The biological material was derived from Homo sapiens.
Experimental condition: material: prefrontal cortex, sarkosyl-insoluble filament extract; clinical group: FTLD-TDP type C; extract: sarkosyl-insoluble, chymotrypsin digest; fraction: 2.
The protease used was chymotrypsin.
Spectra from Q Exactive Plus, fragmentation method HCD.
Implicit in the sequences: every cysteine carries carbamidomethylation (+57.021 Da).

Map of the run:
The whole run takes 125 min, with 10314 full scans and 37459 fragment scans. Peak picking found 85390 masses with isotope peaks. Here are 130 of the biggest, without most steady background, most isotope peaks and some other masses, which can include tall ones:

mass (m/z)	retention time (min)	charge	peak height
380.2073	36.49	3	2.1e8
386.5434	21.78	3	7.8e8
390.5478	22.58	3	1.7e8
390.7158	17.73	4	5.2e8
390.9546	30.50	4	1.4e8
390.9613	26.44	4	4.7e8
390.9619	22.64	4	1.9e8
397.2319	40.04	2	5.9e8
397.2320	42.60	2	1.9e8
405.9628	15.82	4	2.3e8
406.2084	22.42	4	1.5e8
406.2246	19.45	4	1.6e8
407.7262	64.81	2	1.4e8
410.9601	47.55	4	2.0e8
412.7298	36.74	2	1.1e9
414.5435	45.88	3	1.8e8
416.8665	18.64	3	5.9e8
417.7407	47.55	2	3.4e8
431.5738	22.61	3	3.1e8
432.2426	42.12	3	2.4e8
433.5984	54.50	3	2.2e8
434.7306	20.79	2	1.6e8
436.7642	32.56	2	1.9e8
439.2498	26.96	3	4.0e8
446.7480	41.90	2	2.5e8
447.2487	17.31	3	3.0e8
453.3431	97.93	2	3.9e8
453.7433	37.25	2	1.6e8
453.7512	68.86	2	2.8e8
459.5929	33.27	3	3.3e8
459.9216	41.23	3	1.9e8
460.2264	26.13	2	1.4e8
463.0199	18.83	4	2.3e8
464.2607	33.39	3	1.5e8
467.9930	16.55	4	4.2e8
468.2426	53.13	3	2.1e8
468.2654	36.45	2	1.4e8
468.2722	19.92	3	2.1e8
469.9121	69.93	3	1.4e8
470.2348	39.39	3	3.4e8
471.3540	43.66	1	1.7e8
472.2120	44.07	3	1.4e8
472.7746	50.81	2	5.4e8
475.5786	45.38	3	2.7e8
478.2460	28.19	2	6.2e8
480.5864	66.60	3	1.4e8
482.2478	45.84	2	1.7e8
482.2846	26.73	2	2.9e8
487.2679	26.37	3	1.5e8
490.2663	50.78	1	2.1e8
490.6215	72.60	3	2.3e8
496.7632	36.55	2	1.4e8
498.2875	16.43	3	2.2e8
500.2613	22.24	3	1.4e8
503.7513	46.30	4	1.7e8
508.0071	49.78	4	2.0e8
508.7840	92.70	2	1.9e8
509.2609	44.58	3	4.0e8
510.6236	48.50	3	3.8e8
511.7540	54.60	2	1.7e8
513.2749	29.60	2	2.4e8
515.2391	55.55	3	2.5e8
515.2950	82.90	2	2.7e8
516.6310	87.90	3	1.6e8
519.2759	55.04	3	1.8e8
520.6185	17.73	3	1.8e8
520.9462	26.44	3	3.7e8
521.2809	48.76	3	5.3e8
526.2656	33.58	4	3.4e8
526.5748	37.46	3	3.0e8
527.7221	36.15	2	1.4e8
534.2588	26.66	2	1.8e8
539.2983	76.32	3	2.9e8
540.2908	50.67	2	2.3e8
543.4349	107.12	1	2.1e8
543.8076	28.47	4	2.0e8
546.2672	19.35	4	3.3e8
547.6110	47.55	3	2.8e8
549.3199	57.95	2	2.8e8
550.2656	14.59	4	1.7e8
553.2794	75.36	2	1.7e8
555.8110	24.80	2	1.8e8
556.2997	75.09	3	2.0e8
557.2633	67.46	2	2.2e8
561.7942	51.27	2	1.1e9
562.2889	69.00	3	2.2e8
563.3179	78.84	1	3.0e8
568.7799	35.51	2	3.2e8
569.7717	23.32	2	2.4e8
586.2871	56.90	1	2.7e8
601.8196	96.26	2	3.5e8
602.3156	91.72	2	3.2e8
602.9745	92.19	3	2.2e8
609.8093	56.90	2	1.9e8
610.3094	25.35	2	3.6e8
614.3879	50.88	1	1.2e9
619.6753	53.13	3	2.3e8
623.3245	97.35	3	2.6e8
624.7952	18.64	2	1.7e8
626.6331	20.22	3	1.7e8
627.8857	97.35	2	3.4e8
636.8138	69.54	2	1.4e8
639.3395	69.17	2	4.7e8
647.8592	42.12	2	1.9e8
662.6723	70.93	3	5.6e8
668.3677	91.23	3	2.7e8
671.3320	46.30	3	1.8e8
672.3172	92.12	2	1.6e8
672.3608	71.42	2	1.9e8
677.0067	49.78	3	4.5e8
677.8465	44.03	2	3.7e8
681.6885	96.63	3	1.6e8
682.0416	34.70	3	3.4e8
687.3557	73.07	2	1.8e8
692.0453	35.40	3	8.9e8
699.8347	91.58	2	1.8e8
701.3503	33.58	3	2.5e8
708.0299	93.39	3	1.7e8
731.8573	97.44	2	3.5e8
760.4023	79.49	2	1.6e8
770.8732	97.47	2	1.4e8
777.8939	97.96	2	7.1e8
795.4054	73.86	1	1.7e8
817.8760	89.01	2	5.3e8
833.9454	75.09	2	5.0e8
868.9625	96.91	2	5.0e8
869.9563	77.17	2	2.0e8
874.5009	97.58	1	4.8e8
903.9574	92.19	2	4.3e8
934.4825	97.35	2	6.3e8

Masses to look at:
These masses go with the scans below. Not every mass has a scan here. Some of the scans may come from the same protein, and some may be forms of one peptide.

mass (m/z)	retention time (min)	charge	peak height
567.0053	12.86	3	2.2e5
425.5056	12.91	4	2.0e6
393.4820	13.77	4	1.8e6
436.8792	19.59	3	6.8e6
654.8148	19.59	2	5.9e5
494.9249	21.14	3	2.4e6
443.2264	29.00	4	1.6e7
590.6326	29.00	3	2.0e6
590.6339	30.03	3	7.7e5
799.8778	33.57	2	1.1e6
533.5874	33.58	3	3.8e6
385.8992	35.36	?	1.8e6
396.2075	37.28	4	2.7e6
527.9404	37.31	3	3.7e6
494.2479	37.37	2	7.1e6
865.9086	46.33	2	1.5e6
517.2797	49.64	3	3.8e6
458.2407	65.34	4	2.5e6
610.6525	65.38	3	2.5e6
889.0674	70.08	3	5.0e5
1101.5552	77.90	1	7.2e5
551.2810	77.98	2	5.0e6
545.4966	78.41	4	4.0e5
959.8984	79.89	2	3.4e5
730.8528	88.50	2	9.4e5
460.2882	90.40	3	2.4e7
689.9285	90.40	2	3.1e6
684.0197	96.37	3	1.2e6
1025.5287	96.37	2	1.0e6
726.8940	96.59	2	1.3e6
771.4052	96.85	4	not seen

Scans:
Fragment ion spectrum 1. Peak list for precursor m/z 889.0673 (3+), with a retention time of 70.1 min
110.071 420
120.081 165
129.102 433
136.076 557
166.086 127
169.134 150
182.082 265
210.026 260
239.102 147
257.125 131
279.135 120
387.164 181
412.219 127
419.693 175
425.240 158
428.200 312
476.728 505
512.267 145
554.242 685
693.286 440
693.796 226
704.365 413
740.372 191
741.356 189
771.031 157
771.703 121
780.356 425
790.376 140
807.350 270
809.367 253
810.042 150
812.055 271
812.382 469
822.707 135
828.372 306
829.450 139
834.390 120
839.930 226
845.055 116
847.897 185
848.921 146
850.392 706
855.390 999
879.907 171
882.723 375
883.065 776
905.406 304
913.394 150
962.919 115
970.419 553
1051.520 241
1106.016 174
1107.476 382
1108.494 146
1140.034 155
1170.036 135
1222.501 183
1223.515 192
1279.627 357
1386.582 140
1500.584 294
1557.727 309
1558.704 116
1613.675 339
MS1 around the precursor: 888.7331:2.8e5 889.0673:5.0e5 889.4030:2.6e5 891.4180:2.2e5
Proposed peptide: DDRGPSLNPVLDYDHGSRSQESGY via the M+1 peak, 99%
Peak identities: Imm-H 110.071, Imm-Y 136.076, y1 182.082, y2 239.102, b3 387.164, internal PSLN 412.219, b8-NH3++ 419.693, internal PVLD 425.240, b8++ 428.200, b9++ 476.728, y10++ 554.242, y12++ 693.286, b7 741.356, y14++ 807.350, y22+++ 812.055, b15++ 847.897, y23+++ 850.392, b8 855.390, p-H2O+++ 882.723, p-NH3+++ 883.065, y16++ 905.406, y8 913.394, y9 970.419, b10 1051.520, y10 1107.476, b21++ 1170.036, y11 1222.501, y11 iso1 1223.515, b12 1279.627, y13 1500.584, b14 1557.727, y14 1613.675

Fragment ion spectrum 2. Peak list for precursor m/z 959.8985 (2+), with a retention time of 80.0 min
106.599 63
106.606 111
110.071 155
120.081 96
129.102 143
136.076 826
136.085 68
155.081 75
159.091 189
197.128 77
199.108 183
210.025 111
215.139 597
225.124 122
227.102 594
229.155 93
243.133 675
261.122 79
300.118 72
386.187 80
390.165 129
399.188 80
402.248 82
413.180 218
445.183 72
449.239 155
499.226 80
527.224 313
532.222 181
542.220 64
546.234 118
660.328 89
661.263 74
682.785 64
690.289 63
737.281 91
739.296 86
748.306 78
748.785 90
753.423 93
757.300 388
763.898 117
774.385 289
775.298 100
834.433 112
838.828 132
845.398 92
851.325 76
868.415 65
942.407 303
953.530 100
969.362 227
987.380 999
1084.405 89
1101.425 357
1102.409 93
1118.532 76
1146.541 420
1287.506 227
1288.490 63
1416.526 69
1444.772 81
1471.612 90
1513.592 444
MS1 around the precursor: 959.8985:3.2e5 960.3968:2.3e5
Proposed peptide: EIYPEWNPDNDTGHTM, 99%
Peak identities: Imm-H 110.071, Imm-Y 136.076, Imm-W 159.091, internal PE-CO 199.108, a2 215.139, b2-H2O 225.124, internal PE 227.102, b2 243.133, internal YP 261.122, internal YPE 390.165, internal PEW 413.180, y4 445.183, internal PEWN 527.224, y10-H2O++ 542.220, y5 546.234, y6 661.263, internal PEWNPD 739.296, y13-H2O++ 748.306, y13-NH3++ 748.785, y13++ 757.300, y7 775.298, y14++ 838.828, y9-H2O 969.362, y9 987.380, y10-NH3 1084.405, y10 1101.425, y11 1287.506, y12 1416.526, y13 1513.592

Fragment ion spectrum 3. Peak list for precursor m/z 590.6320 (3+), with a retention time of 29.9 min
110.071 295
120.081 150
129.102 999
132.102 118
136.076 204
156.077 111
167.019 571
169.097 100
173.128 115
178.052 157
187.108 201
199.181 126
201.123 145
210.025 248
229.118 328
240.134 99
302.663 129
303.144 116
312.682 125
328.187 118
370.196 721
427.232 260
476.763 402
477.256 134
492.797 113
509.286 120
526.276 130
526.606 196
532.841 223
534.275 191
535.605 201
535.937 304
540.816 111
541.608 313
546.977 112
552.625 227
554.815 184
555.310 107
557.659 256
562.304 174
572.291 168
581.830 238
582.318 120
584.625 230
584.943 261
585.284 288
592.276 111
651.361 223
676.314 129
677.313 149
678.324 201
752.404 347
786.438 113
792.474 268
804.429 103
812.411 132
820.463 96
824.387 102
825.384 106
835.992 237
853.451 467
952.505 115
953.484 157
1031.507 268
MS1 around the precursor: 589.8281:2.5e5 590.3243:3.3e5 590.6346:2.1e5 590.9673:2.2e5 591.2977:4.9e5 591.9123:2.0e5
Proposed peptide: RVPRDDWEEKRHF, 90%
Peak identities: Imm-H 110.071, b2-NH3++ 120.081, y2 303.144, b5++ 312.682, b6++ 370.196, p-H2O+++ 584.625, b9++ 592.276, y7 1031.507

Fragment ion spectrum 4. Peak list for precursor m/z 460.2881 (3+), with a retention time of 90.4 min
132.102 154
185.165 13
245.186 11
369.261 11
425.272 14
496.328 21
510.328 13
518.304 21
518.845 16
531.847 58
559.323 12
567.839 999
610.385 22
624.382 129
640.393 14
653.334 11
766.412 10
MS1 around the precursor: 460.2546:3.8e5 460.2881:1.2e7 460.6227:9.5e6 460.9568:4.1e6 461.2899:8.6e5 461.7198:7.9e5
Proposed peptide: VLRIPNRGIDLL, 99%
Peak identities: y1 132.102, a2 185.165, y2 245.186, b3 369.261, b7++ 425.272, b9++ 510.328, b10-NH3++ 559.323, b10++ 567.839, b11++ 624.382, y11++ 640.393, internal PNRGID 653.334

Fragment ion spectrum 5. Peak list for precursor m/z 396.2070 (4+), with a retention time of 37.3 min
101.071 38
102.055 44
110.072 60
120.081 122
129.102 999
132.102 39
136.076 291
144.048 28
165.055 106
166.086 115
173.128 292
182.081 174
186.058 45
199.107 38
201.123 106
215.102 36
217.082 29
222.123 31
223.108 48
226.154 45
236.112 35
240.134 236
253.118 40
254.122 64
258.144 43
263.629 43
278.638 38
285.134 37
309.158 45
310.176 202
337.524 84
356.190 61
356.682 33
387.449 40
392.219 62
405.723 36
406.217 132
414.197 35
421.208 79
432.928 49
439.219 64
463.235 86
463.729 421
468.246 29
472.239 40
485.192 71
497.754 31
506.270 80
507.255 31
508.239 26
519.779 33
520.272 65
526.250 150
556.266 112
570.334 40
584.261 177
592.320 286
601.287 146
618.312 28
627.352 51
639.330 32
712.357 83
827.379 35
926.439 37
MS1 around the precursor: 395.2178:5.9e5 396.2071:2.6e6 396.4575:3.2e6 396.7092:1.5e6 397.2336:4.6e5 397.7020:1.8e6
Proposed peptide: QGRCVKVDLSEKY, 99%
Peak identities: a1 101.071, Imm-E 102.055, Imm-Y 136.076, internal LS-CO 173.128, y1 182.081, internal LS 201.123, internal VD 215.102, internal SE 217.082, internal EK-H2O 240.134, internal EK 258.144, y4++ 263.629, y2 310.176, b6-H2O++ 356.190, b6-NH3++ 356.682, b7-H2O++ 405.723, b7-NH3++ 406.217, y3-H2O 421.208, y3 439.219, b8-H2O++ 463.235, b8-NH3++ 463.729, b8++ 472.239, b4-NH3 485.192, y4-H2O 508.239, b9-H2O++ 519.779, b9-NH3++ 520.272, y4 526.250, b5-NH3 584.261, b5 601.287, y5 639.330, b6-NH3 712.357

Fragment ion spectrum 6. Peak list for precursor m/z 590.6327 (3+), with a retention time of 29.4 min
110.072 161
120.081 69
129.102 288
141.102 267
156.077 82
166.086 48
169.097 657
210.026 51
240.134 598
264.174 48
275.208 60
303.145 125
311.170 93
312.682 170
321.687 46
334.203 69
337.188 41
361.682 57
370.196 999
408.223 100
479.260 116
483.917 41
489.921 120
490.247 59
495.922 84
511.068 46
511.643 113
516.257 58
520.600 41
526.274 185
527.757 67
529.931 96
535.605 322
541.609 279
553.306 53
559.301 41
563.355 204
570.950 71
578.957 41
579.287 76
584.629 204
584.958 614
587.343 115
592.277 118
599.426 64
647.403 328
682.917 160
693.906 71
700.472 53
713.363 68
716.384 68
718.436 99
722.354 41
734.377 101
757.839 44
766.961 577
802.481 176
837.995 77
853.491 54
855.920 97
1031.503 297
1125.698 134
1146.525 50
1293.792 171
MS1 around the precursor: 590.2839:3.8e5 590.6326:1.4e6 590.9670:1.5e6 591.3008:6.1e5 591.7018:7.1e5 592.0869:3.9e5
Same precursor as scan 3. The peaks in common include scan 3's b5++, b6++, b9++, y2 and y7.
Proposed peptide: RVPRDDWEEKRHF, 99%
Peak identities: Imm-H 110.072, b2-NH3++ 120.081, y1 166.086, y2 303.145, b5++ 312.682, b6-NH3++ 361.682, b6++ 370.196, y7++ 516.257, b8++ 527.757, p-H2O+++ 584.629, p-NH3+++ 584.958, y4 587.343, b9++ 592.277, y5 716.384, b6-NH3 722.354, b11++ 734.377, y7 1031.503, y8 1146.525

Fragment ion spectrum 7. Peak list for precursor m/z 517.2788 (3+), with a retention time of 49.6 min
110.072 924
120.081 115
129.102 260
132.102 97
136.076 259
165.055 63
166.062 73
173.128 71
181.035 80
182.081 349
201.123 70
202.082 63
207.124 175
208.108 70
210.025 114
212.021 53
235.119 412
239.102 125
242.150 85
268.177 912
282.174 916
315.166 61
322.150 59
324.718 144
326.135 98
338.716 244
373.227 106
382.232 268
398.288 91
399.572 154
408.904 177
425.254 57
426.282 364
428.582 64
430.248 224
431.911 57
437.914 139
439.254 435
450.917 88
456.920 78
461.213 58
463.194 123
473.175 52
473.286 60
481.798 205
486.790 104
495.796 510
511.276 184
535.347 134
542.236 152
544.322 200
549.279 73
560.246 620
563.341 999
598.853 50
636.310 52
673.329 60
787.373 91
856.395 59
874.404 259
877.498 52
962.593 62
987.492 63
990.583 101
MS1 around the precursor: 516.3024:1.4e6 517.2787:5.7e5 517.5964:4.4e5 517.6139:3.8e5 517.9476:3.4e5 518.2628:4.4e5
Proposed peptide: GRVIHLSNLPHSGY, 99%
Peak identities: Imm-H 110.072, Imm-Y 136.076, internal LS-CO 173.128, y1 182.081, internal LS 201.123, internal SN 202.082, internal PH-CO 207.124, internal PH 235.119, y2 239.102, b5++ 282.174, internal LSN 315.166, internal PHS 322.150, y3 326.135, b6++ 338.716, b7-H2O++ 373.227, b7++ 382.232, a4 398.288, b4 426.282, b8-H2O++ 430.248, b8++ 439.254, y4 463.194, b9-H2O++ 486.790, b9++ 495.796, p-H2O+++ 511.276, a5 535.347, y5-H2O 542.236, b10++ 544.322, y5 560.246, b5 563.341, y6 673.329, y7 787.373, y8-H2O 856.395, y8 874.404, b8 877.498, a9 962.593, y9 987.492, b9 990.583

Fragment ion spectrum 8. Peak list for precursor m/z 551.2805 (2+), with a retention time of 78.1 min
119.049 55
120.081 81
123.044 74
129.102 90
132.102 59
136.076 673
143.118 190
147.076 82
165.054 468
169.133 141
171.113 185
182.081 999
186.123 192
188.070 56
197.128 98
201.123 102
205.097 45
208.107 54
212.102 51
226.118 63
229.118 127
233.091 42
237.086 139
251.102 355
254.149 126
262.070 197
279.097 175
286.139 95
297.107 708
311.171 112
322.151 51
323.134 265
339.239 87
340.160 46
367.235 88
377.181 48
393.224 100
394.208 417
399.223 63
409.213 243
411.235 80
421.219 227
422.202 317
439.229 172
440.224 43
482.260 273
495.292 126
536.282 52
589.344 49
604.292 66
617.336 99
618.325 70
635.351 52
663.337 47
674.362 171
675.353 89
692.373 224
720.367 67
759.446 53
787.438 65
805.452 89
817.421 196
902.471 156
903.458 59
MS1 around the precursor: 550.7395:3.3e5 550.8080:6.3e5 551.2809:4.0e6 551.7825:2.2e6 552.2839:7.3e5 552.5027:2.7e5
Proposed peptide: QPNVPVGIDY, 99%
Peak identities: Imm-Y 136.076, internal GI-CO 143.118, internal VP-CO 169.133, internal GI 171.113, y1 182.081, internal VP 197.128, internal ID-CO 201.123, b2-H2O 208.107, internal PN 212.102, b2 226.118, internal ID 229.118, internal PVG 254.149, y2-H2O 279.097, internal GID 286.139, y2 297.107, internal PNV 311.171, b3-H2O 322.151, b3-NH3 323.134, b3 340.160, internal PVGI 367.235, a4 411.235, b4-H2O 421.219, b4-NH3 422.202, b4 439.229, internal PVGID 482.260, b5 536.282, b6-H2O 617.336, b6-NH3 618.325, b6 635.351, y6 663.337, b7-H2O 674.362, b7 692.373, b8-H2O 787.438, b8 805.452, b9-H2O 902.471, b9-NH3 903.458

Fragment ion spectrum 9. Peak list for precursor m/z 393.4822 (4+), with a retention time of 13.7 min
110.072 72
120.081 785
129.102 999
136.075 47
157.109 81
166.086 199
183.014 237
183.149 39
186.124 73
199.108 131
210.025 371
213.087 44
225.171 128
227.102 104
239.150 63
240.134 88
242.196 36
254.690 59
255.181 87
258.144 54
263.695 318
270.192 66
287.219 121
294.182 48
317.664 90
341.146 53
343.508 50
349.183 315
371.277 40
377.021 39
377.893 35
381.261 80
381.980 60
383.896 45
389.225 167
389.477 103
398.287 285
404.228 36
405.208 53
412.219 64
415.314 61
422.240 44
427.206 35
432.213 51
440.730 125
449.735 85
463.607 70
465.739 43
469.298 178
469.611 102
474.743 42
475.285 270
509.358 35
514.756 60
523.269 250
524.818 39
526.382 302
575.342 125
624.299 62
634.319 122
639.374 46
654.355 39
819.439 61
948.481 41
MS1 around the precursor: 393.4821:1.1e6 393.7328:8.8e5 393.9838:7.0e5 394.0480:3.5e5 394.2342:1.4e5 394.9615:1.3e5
Proposed peptide: RIKKPEGKPDQKF, 99%
Peak identities: Imm-F 120.081, y1 166.086, internal GK 186.124, internal PE-CO 199.108, internal PD 213.087, internal PE 227.102, a2 242.196, b4-H2O++ 254.690, b4-NH3++ 255.181, b4++ 263.695, b2 270.192, y2 294.182, y5++ 317.664, internal PDQ 341.146, y9+++ 349.183, b3-NH3 381.261, b10+++ 383.896, p-NH3++++ 389.225, p-NH3++++ iso1 389.477, b3 398.287, y3-H2O 404.228, internal KPEG 412.219, y3 422.240, y8-H2O++ 465.739, b8++ 469.298, y8++ 474.743, b4-NH3 509.358, y9-NH3++ 514.756, y9++ 523.269, b4 526.382, b10++ 575.342, internal PEGKPD 624.299, y5 634.319, b11++ 639.374, y7 819.439, y8 948.481

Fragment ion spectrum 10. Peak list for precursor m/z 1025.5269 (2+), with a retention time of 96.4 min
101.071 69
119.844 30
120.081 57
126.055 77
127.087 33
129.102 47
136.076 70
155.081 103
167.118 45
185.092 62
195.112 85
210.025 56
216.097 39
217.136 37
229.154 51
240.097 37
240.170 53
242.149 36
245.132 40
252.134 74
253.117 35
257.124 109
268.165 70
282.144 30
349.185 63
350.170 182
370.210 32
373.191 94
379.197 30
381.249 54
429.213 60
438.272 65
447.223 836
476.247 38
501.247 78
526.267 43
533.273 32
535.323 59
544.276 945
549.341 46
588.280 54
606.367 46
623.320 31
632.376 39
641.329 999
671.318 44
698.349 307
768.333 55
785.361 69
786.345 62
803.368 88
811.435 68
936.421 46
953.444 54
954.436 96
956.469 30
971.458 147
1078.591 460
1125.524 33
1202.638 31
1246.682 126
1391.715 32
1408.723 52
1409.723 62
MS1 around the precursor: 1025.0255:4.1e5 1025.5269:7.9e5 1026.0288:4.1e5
Proposed peptide: MLQQSTNPAPGILGPPPPSF via the M+1 peak, 99%
Peak identities: Imm-Q 101.071, Imm-F 120.081, internal PG-CO 127.087, internal PG 155.081, internal PP-CO 167.118, internal PS 185.092, internal PP 195.112, internal QS 216.097, a2 217.136, internal LQ 242.149, b2 245.132, internal GPP 252.134, y2 253.117, internal QQ 257.124, internal PGI 268.165, internal PPS 282.144, internal GPPP 349.185, y3 350.170, internal LQQ 370.210, b3 373.191, internal PPPS 379.197, internal PGIL 381.249, y4-H2O 429.213, internal PGILG 438.272, y4 447.223, internal PPPPS 476.247, b4 501.247, y5-H2O 526.267, internal PGILGP 535.323, y5 544.276, internal PAPGIL 549.341, b5 588.280, y6-H2O 623.320, y6 641.329, b6-H2O 671.318, y7 698.349, b7-H2O 785.361, b7-NH3 786.345, b7 803.368, y8 811.435, b9-H2O 953.444, b9-NH3 954.436, b9 971.458, y11 1078.591, b11 1125.524, y13 1246.682, b14 1408.723, b14 iso1 1409.723

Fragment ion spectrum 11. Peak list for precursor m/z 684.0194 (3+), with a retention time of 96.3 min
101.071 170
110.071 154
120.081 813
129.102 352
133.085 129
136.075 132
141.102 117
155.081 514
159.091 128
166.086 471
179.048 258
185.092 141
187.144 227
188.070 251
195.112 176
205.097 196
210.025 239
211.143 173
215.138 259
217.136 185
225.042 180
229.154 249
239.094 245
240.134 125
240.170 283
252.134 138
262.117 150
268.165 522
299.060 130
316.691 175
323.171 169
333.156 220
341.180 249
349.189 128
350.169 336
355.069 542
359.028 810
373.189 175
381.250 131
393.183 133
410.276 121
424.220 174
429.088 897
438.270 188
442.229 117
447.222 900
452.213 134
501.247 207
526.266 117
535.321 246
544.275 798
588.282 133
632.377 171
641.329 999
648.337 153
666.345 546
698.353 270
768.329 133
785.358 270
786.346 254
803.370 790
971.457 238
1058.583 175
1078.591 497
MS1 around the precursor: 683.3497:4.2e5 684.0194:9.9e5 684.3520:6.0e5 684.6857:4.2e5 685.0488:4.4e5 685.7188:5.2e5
Proposed peptide: MLQQSTNPAPGILGPPPPSF via the M+1 peak, 99%
Peak identities: Imm-Q 101.071, Imm-F 120.081, y1 166.086, a2 217.136, internal GPP 252.134, internal PGI 268.165, internal PAPG 323.171, internal GPPP 349.189, y3 350.169, b3 373.189, internal PGIL 381.250, internal PGILG 438.270, y4 447.222, b4 501.247, y5-H2O 526.266, internal PGILGP 535.321, y5 544.275, b5 588.282, y6 641.329, y7 698.353, b7-H2O 785.358, b7-NH3 786.346, b7 803.370, b9 971.457, y11 1078.591

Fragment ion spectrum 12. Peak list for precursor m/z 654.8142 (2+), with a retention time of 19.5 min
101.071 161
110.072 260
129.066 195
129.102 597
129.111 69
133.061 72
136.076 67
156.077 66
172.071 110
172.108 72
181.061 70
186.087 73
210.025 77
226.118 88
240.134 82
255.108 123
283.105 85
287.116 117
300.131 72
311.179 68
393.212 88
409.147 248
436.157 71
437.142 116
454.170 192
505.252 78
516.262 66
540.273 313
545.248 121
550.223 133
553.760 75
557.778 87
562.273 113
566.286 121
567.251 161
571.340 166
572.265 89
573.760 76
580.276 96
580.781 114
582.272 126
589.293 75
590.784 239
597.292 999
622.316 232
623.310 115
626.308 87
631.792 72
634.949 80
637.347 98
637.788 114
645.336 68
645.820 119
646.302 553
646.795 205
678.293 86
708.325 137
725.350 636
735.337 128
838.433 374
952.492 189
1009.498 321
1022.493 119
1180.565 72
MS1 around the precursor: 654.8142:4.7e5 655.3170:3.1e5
Proposed peptide: GAGNGNLQGPRHM, 99%
Peak identities: a2 101.071, Imm-H 110.072, b2 129.066, internal GN 172.071, b3 186.087, b4-NH3 283.105, y2 287.116, b4 300.131, internal GPR 311.179, b6-NH3 454.170, y9++ 505.252, y4 540.273, y10-NH3++ 553.760, y10++ 562.273, b7-NH3 567.251, y11-NH3++ 582.272, y11++ 590.784, y5 597.292, y12++ 626.308, p-NH3++ 646.302, y6-NH3 708.325, y6 725.350, y7 838.433, y9 1009.498, y11 1180.565

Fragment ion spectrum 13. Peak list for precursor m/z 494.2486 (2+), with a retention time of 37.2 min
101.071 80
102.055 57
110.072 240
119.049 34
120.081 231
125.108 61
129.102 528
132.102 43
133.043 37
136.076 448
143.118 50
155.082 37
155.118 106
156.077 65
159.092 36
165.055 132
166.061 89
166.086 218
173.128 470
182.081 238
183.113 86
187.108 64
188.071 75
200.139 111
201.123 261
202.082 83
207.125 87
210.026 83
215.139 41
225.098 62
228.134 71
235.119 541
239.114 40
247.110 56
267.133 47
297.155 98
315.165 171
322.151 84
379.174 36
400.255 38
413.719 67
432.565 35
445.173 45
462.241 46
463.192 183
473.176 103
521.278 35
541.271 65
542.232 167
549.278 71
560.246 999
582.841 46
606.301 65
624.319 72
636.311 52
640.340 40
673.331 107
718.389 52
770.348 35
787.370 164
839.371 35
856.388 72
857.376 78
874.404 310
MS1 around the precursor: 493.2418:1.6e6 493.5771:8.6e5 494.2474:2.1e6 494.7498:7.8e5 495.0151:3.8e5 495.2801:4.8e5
Relative to scan 7, this peptide measures about 562.33 Da lighter. Recurring here: that scan's y1, y4, y5, y6, y7 and y8. Moved by the same mass: that scan's b8 to 315.165 (b3 here).
Proposed peptide: LSNLPHSGY, 99%
Peak identities: Imm-H 110.072, Imm-Y 136.076, a2 173.128, y1 182.081, b2-H2O 183.113, internal NL-CO 200.139, b2 201.123, internal SN 202.082, internal PH-CO 207.125, internal HS 225.098, internal NL 228.134, internal PH 235.119, b3-H2O 297.155, b3 315.165, internal PHS 322.151, internal PHSG 379.174, y4 463.192, y5-H2O 542.232, y5 560.246, y6 673.331, y7-NH3 770.348, y7 787.370, y8-H2O 856.388, y8-NH3 857.376, y8 874.404

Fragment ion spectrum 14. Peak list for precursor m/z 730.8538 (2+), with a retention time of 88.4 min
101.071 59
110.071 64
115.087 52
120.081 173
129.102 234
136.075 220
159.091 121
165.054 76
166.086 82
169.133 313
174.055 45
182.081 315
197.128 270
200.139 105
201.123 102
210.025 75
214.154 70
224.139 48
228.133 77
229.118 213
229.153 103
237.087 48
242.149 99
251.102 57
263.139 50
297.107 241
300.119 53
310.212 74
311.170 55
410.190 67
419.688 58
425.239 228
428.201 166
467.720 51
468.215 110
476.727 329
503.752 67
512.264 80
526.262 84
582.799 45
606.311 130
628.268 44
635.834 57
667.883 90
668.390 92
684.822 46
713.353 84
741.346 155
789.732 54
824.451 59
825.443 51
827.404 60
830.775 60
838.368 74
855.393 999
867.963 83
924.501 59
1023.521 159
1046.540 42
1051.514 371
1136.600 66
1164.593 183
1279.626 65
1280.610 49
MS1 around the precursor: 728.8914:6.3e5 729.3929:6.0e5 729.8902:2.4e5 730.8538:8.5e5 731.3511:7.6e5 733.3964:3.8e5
Proposed peptide: DDRGPSLNPVLDY, 99%
Peak identities: Imm-Y 136.075, internal PV-CO 169.133, y1 182.081, internal PV 197.128, internal LN-CO 200.139, internal SL 201.123, internal LN 228.133, internal LD 229.118, y2 297.107, internal PVL 310.212, internal NPV 311.170, y3 410.190, b8-NH3++ 419.688, internal PVLD 425.239, b8++ 428.201, b9-H2O++ 467.720, b9-NH3++ 468.215, b9++ 476.727, b10++ 526.262, b11++ 582.799, y5 606.311, b6 628.268, a7 713.353, b7 741.346, a8 827.404, b8-NH3 838.368, b8 855.393, a10 1023.521, b10 1051.514, a11 1136.600, b11 1164.593, b12 1279.626

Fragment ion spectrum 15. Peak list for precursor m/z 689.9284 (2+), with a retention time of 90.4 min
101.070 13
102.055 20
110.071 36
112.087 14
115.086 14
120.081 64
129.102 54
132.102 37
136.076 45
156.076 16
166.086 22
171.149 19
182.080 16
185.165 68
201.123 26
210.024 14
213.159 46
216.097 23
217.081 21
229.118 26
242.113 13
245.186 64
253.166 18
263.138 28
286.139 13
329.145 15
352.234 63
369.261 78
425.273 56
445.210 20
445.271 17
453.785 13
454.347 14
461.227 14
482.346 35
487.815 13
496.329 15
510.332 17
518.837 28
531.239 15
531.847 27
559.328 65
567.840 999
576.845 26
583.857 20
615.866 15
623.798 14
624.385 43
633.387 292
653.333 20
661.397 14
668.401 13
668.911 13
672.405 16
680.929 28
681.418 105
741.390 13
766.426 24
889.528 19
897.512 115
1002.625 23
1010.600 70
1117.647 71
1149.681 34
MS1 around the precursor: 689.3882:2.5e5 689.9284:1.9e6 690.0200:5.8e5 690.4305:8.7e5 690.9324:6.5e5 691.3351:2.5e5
The same neutral mass as scan 4, in a different charge state and at about the same time. Recurring here: that scan's b3, b7++, b9++, b10++, b11++, y1 and y2.
Proposed peptide: VLRIPNRGIDLL, 98%
Peak identities: Imm-R-NH3 112.087, y1 132.102, a2 185.165, internal ID-CO 201.123, b2 213.159, internal ID 229.118, y2 245.186, internal GID 286.139, b3-NH3 352.234, b3 369.261, b7++ 425.273, b8-NH3++ 445.271, b8++ 453.785, a4 454.347, b4 482.346, b9++ 510.332, b10-NH3++ 559.328, b10++ 567.840, y10++ 583.857, b11-NH3++ 615.866, b11++ 624.385, internal PNRGID 653.333, y6-H2O 668.401, p-H2O++ 680.929, p-NH3++ 681.418, b8-NH3 889.528, y8 897.512, b9-NH3 1002.625, y9 1010.600, b10-NH3 1117.647, y10-NH3 1149.681

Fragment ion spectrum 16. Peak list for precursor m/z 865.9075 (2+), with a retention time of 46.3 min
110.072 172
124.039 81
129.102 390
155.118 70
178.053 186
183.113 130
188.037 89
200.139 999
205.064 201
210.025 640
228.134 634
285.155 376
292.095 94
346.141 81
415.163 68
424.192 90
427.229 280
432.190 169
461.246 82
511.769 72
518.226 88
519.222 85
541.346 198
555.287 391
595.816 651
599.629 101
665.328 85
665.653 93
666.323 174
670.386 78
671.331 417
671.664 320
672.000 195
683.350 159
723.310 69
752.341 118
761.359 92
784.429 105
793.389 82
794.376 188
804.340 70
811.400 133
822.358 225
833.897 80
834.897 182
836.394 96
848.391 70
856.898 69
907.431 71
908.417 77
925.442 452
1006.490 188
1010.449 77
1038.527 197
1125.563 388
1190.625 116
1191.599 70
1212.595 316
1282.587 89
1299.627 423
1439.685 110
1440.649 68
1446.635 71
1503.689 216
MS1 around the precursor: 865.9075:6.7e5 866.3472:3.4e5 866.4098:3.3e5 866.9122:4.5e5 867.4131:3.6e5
Proposed peptide: NLGM[Oxidation]SSSLNQQGAHSAL, 99%
Peak identities: Imm-H 110.072, a2 200.139, internal GM[Oxidation] 205.064, b2 228.134, b3 285.155, internal GM[Oxidation]S 292.095, b4-NH3 415.163, y4 427.229, b4 432.190, b5 519.222, y6 555.287, y7-H2O 665.328, y7-NH3 666.323, y7 683.350, y15++ 752.341, y8-H2O 793.389, y8-NH3 794.376, y8 811.400, p-H2O++ 856.898, y9-H2O 907.431, y9-NH3 908.417, y9 925.442, y10 1038.527, y11 1125.563, y12 1212.595, y13 1299.627, y15-CH4SO 1439.685, y15 1503.689

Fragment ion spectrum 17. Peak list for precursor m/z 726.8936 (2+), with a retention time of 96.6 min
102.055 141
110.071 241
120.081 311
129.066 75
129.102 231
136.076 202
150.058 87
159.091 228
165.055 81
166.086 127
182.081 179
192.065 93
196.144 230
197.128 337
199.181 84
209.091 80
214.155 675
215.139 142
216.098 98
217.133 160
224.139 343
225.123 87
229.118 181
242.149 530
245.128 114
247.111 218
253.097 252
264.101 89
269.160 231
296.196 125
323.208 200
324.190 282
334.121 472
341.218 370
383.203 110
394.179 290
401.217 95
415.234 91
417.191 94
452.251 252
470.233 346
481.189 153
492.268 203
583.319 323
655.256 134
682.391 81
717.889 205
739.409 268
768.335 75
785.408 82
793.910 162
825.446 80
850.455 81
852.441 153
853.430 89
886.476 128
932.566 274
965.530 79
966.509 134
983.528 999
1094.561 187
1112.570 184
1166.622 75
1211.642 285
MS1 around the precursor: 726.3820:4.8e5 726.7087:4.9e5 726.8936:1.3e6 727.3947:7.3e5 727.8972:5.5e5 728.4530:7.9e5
Proposed peptide: QLVEPFGVISNHL, 99%
Peak identities: Imm-E 102.055, Imm-H 110.071, Imm-F 120.081, a2 214.155, internal PF-CO 217.133, b2-H2O 224.139, b2-NH3 225.123, internal VE 229.118, b2 242.149, internal PF 245.128, y2 269.160, b3-H2O 323.208, b3-NH3 324.190, b3 341.218, y3 383.203, internal PFGV 401.217, b4-H2O 452.251, y4 470.233, y9++ 492.268, y5 583.319, y6 682.391, p-H2O++ 717.889, y7 739.409, y8 886.476, y9-NH3 966.509, y9 983.528, y10-H2O 1094.561, y10 1112.570, b11-H2O 1166.622, y11 1211.642

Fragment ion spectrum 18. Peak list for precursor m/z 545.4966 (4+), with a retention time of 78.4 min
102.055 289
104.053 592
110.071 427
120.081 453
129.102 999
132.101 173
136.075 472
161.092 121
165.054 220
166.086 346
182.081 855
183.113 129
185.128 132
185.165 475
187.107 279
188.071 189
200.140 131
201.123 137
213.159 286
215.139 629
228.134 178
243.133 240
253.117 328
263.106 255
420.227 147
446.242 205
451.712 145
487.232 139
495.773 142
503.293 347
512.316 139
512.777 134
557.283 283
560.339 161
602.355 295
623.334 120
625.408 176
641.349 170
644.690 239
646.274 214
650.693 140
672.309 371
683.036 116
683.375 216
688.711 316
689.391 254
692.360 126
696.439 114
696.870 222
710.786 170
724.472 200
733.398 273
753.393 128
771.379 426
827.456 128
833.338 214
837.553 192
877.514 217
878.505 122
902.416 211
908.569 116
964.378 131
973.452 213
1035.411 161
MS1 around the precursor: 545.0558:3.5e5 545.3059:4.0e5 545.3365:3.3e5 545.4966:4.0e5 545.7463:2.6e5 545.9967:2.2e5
Proposed peptide: IEMETREDAMAMVDHCLK, 90%
Peak identities: Imm-E 102.055, Imm-M 104.053, Imm-H 110.071, y1-H2O 129.102, a2 215.139, b2 243.133, y3 420.227, y7++ 451.712, y8++ 487.232, y4 557.283, y16+++ 646.274, y5 672.309, y6 771.379, y7 902.416, y8 973.452

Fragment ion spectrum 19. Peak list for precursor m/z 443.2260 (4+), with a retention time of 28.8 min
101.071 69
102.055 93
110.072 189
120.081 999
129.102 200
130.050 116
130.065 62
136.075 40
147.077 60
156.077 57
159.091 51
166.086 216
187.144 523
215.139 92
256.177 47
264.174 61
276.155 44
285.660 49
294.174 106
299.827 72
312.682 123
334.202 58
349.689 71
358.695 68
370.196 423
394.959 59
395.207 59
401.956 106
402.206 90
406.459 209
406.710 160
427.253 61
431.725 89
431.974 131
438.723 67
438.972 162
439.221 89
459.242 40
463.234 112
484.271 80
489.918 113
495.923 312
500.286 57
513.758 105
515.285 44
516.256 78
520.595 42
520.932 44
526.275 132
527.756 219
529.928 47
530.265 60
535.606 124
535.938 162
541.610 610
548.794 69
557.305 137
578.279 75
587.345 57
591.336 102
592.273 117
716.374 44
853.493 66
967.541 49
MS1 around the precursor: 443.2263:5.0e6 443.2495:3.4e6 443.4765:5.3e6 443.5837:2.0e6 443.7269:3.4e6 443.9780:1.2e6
The same neutral mass as scan 3, at another charge. Recurring here: scan 3's b5++, b6++ and b9++.
Proposed peptide: RVPRDDWEEKRHF, 99%
Peak identities: Imm-E 102.055, Imm-H 110.072, b2-NH3++ 120.081, Imm-W 159.091, y1 166.086, b2 256.177, y4-NH3++ 285.660, y4++ 294.174, b5++ 312.682, y5-H2O++ 349.689, y5++ 358.695, b6++ 370.196, p-H2O++++ 438.723, p-NH3++++ 438.972, p-NH3++++ iso1 439.221, y3 459.242, b7++ 463.234, b11+++ 489.918, y7++ 516.256, b8++ 527.756, b12+++ 535.606, b12+++ iso1 535.938, y4 587.345, b9++ 592.273

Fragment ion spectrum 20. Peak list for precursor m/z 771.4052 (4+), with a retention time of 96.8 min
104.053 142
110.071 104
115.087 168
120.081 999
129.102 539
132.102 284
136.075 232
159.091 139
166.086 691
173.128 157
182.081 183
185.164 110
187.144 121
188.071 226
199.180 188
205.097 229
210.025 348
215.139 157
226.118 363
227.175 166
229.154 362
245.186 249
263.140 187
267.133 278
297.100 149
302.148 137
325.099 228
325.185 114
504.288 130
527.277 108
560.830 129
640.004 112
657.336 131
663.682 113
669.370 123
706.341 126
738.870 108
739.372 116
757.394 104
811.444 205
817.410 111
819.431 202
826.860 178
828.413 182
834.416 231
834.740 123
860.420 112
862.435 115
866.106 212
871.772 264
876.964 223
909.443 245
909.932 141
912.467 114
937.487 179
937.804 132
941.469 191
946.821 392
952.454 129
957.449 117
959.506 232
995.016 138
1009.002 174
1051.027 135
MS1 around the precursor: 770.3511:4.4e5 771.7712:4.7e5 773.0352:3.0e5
Proposed peptide: GLSARDLDELSRYPEDKITPENLPQIL, 90%
Peak identities: y1 132.102, Imm-Y 136.075, y2-H2O 227.175, y2 245.186, b12++ 657.336, b13++ 738.870, b13++ iso1 739.372, b8 828.413, b23+++ 871.772, y15-NH3++ 876.964, b16++ 909.443, b25+++ 946.821, b9 957.449

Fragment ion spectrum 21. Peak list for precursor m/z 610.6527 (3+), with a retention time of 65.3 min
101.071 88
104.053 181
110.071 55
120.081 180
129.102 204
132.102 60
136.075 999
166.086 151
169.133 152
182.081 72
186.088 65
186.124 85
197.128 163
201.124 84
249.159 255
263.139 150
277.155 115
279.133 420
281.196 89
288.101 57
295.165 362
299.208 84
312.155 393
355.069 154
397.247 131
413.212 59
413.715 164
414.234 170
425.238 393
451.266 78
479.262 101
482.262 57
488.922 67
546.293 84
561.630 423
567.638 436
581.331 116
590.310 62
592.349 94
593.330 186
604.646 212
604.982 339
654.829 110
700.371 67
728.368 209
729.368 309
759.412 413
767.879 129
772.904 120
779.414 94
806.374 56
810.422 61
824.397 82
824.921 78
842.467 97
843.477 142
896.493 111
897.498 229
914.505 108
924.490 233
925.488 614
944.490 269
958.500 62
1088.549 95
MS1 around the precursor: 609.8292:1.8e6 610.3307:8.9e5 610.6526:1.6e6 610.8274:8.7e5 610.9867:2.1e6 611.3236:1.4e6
Proposed peptide: ERMGRGPGPLQERSLF, 90%
Peak identities: Imm-Q 101.071, Imm-M 104.053, Imm-F 120.081, y1 166.086, y15+++ 567.638, b11++ 590.310, p-H2O+++ 604.646, p-NH3+++ 604.982, b12++ 654.829, b14-NH3++ 767.879, y14++ 772.904, y6 779.414, b8-NH3 824.397

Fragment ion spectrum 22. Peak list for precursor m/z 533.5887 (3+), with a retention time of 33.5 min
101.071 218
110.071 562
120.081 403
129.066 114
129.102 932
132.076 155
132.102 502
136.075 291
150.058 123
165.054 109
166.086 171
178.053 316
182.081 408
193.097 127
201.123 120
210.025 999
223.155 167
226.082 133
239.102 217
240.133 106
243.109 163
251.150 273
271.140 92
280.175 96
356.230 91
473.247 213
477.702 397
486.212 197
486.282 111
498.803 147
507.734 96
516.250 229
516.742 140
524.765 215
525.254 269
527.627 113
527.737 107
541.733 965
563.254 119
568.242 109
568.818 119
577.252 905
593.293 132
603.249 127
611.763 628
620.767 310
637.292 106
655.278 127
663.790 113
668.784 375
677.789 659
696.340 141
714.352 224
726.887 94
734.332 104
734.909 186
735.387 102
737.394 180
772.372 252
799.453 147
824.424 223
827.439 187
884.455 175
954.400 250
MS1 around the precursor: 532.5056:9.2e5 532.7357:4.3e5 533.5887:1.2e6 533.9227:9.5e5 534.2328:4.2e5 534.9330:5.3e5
Proposed peptide: SSQHRGDADQASNIL, 90%
Peak identities: Imm-Q 101.071, Imm-H 110.071, y1 132.102, b9++ 477.702, b10++ 541.733, b11-H2O++ 568.242, b11++ 577.252, b12-H2O++ 611.763, b12++ 620.767, b13-H2O++ 668.784, b13++ 677.789, b14++ 734.332, b9 954.400

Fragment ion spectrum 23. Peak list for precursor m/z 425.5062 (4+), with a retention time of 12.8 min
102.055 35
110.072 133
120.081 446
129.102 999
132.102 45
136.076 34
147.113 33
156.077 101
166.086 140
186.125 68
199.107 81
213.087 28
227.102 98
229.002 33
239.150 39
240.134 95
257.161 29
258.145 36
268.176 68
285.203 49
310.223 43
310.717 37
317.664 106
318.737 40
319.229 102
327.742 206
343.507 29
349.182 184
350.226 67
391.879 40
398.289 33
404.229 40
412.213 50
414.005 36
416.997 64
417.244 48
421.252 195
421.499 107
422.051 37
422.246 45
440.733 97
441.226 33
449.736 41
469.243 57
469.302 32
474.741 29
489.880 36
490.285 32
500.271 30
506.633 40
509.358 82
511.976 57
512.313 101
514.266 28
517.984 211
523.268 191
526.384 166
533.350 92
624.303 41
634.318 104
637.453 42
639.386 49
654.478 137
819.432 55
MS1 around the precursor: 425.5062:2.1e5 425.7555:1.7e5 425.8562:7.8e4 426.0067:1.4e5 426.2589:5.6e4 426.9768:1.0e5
Against scan 9, the neutral mass is about 128.10 Da heavier. Recurring here: that scan's y1, y3, y5, y5++, y7, y8++, y9++ and y9+++. Moved by the same mass, divided by the ion's charge: scan 9's b2 to 398.289 (b3 here), b3 to 526.384 (b4 here), b4 to 654.478 (b5 here), b4++ to 327.742 (b5++ here), b8++ to 533.350 (b9++ here).
Proposed peptide: KRIKKPEGKPDQKF, 99%
Peak identities: Imm-E 102.055, Imm-F 120.081, y1 166.086, internal GK 186.125, internal PE-CO 199.107, internal PD 213.087, internal PE 227.102, internal QK 257.161, b2-NH3 268.176, b2 285.203, y5++ 317.664, b5-H2O++ 318.737, b5-NH3++ 319.229, b5++ 327.742, y9+++ 349.182, y10+++ 391.879, b3 398.289, y3-H2O 404.229, p-NH3++++ 421.252, p-NH3++++ iso1 421.499, y3 422.246, internal KPDQ 469.243, b8++ 469.302, y8++ 474.741, b4-NH3 509.358, b13+++ 511.976, b13+++ iso1 512.313, y9-H2O++ 514.266, y9++ 523.268, b4 526.384, b9++ 533.350, internal PEGKPD 624.303, y5 634.318, b5-NH3 637.453, b11++ 639.386, b5 654.478, y7 819.432

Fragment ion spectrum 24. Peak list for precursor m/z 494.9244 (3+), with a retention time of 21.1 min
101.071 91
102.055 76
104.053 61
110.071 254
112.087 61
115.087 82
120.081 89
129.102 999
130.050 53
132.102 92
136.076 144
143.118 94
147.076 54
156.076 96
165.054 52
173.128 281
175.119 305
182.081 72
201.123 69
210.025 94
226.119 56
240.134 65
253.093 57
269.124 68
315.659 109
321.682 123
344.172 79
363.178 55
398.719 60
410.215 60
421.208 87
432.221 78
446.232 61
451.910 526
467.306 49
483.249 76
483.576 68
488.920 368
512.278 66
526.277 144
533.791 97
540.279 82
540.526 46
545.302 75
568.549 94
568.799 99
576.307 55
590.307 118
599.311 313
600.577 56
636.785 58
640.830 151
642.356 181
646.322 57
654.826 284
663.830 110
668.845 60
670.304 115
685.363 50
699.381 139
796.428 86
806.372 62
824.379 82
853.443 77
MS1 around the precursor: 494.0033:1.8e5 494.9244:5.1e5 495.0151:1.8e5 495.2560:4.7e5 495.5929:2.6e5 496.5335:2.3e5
Against scan 21, this peptide measures about 347.18 Da lighter. The peaks in common include that scan's b11++ and b12++. Shifted by that mass, divided by the ion's charge: that scan's y6 to 432.221 (y3 here), y14++ to 599.311 (y11++ here), y15+++ to 451.910 (y12+++ here).
Proposed peptide: ERMGRGPGPLQER, 99%
Peak identities: Imm-Q 101.071, a1 102.055, Imm-M 104.053, Imm-R-NH3 112.087, y1 175.119, b2-NH3 269.124, b5++ 315.659, y5++ 321.682, b6++ 344.172, y7++ 398.719, b8++ 421.208, y3 432.221, y12+++ 451.910, p-H2O+++ 488.920, b10++ 526.277, y10++ 533.791, y4 545.302, b11++ 590.307, y11++ 599.311, y5 642.356, b12++ 654.826, y12-NH3++ 668.845, b6-NH3 670.304, y6 699.381, y7 796.428, b8-NH3 824.379, y8 853.443

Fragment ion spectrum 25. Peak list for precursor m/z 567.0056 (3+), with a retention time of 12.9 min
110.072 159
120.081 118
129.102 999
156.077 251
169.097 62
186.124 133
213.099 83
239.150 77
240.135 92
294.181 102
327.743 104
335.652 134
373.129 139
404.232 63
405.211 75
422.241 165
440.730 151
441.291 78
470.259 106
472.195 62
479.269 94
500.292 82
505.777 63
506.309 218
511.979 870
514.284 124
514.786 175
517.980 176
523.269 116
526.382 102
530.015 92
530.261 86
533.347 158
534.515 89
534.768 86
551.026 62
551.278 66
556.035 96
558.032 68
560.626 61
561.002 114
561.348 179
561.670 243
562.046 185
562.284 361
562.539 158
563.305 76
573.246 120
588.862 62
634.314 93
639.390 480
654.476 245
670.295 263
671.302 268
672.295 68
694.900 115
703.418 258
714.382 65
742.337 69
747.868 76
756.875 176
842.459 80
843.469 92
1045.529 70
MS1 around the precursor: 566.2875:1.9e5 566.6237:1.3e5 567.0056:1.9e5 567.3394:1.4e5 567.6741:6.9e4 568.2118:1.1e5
The same neutral mass as scan 23, at another charge and at about the same time. Shared peaks include scan 23's b4, b5, b5++, b9++, b11++, y3, y5 and y9++.
Proposed peptide: KRIKKPEGKPDQKF, 90%
Peak identities: Imm-F 120.081, y2 294.181, b5++ 327.743, y3-H2O 404.232, y3-NH3 405.211, y3 422.241, y9++ 523.269, b4 526.382, b9++ 533.347, p-H2O+++ 561.002, y5 634.314, b11++ 639.390, b5 654.476, b12-NH3++ 694.900, b12++ 703.418, y9 1045.529

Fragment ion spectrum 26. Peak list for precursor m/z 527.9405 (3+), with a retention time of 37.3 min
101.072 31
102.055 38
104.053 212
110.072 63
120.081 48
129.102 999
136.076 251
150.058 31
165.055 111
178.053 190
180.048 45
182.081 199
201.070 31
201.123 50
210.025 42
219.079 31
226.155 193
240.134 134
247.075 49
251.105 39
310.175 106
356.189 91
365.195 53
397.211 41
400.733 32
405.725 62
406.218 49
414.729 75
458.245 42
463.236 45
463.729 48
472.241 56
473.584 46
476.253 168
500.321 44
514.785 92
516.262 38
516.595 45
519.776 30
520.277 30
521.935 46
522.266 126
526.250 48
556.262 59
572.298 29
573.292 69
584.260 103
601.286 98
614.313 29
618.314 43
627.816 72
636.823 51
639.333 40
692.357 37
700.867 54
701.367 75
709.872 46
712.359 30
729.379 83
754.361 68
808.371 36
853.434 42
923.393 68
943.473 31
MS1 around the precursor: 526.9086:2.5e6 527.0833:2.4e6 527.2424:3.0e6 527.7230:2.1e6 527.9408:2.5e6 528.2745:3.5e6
The same neutral mass as scan 5, in a different charge state and at about the same time. Recurring here: scan 5's b5, b8++, y1, y2, y4 and y5.
Proposed peptide: QGRCVKVDLSEKY, 99%
Peak identities: a1 101.072, Imm-E 102.055, Imm-Y 136.076, y1 182.081, y2 310.175, b6-H2O++ 356.189, b6++ 365.195, b7-H2O++ 405.725, b7-NH3++ 406.218, b7++ 414.729, b8-H2O++ 463.236, b8-NH3++ 463.729, b8++ 472.241, b9-H2O++ 519.776, b9-H2O++ iso1 520.277, p-H2O+++ 521.935, p-NH3+++ 522.266, y4 526.250, b10++ 572.298, a5 573.292, b5-NH3 584.260, b5 601.286, b11-H2O++ 627.816, b11++ 636.823, y5 639.333, b12-NH3++ 692.357, b12++ 700.867, b12++ iso1 701.367, b6-NH3 712.359, b6 729.379, y6 754.361, y7 853.434, b8 943.473

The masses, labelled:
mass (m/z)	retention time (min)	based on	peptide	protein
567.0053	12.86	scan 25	KRIKKPEGKPDQKF	MATR3
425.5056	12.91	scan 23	KRIKKPEGKPDQKF	MATR3
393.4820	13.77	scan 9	RIKKPEGKPDQKF	MATR3
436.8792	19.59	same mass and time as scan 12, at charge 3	GAGNGNLQGPRHM	MATR3
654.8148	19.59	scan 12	GAGNGNLQGPRHM	MATR3
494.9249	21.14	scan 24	ERMGRGPGPLQER	MATR3
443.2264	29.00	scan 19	RVPRDDWEEKRHF	MATR3
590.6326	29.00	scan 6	RVPRDDWEEKRHF	MATR3
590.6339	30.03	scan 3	RVPRDDWEEKRHF	MATR3
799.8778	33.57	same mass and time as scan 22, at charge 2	SSQHRGDADQASNIL	MATR3
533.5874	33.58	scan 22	SSQHRGDADQASNIL	MATR3
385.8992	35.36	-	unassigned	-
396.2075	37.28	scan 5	QGRCVKVDLSEKY	MATR3
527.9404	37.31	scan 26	QGRCVKVDLSEKY	MATR3
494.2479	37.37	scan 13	LSNLPHSGY	MATR3
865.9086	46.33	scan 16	NLGM[Oxidation]SSSLNQQGAHSAL	MATR3
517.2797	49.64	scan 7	GRVIHLSNLPHSGY	MATR3
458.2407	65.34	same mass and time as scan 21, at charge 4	ERMGRGPGPLQERSLF	MATR3
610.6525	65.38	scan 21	ERMGRGPGPLQERSLF	MATR3
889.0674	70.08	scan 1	DDRGPSLNPVLDYDHGSRSQESGY via the M+1 peak	MATR3
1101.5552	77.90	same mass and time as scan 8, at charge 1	QPNVPVGIDY	MATR3
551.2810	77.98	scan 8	QPNVPVGIDY	MATR3
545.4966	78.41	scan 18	IEMETREDAMAMVDHCLK	MATR3
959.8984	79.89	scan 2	EIYPEWNPDNDTGHTM	MATR3
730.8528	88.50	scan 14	DDRGPSLNPVLDY	MATR3
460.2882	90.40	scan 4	VLRIPNRGIDLL	MATR3
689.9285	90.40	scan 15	VLRIPNRGIDLL	MATR3
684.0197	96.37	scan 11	MLQQSTNPAPGILGPPPPSF via the M+1 peak	MATR3
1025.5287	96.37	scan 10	MLQQSTNPAPGILGPPPPSF via the M+1 peak	MATR3
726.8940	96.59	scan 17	QLVEPFGVISNHL	MATR3
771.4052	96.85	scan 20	GLSARDLDELSRYPEDKITPENLPQIL	MATR3

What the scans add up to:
- Scans 1, 2, 3, 4, 5, 6, 7, 8, 9, 10, 11, 12, 13, 14, 15, 16, 17, 18, 19, 20, 21, 22, 23, 24, 25 and 26: 20 peptides of Matrin-3 (MATR3, P43243). These scans cover residues 57-73, 98-112, 116-142, 172-184, 190-213, 251-266, 324-339, 344-363, 377-389, 417-429, 475-488, 495-508, 537-554, 560-572, 576-587 and 785-794 of its 847 residues.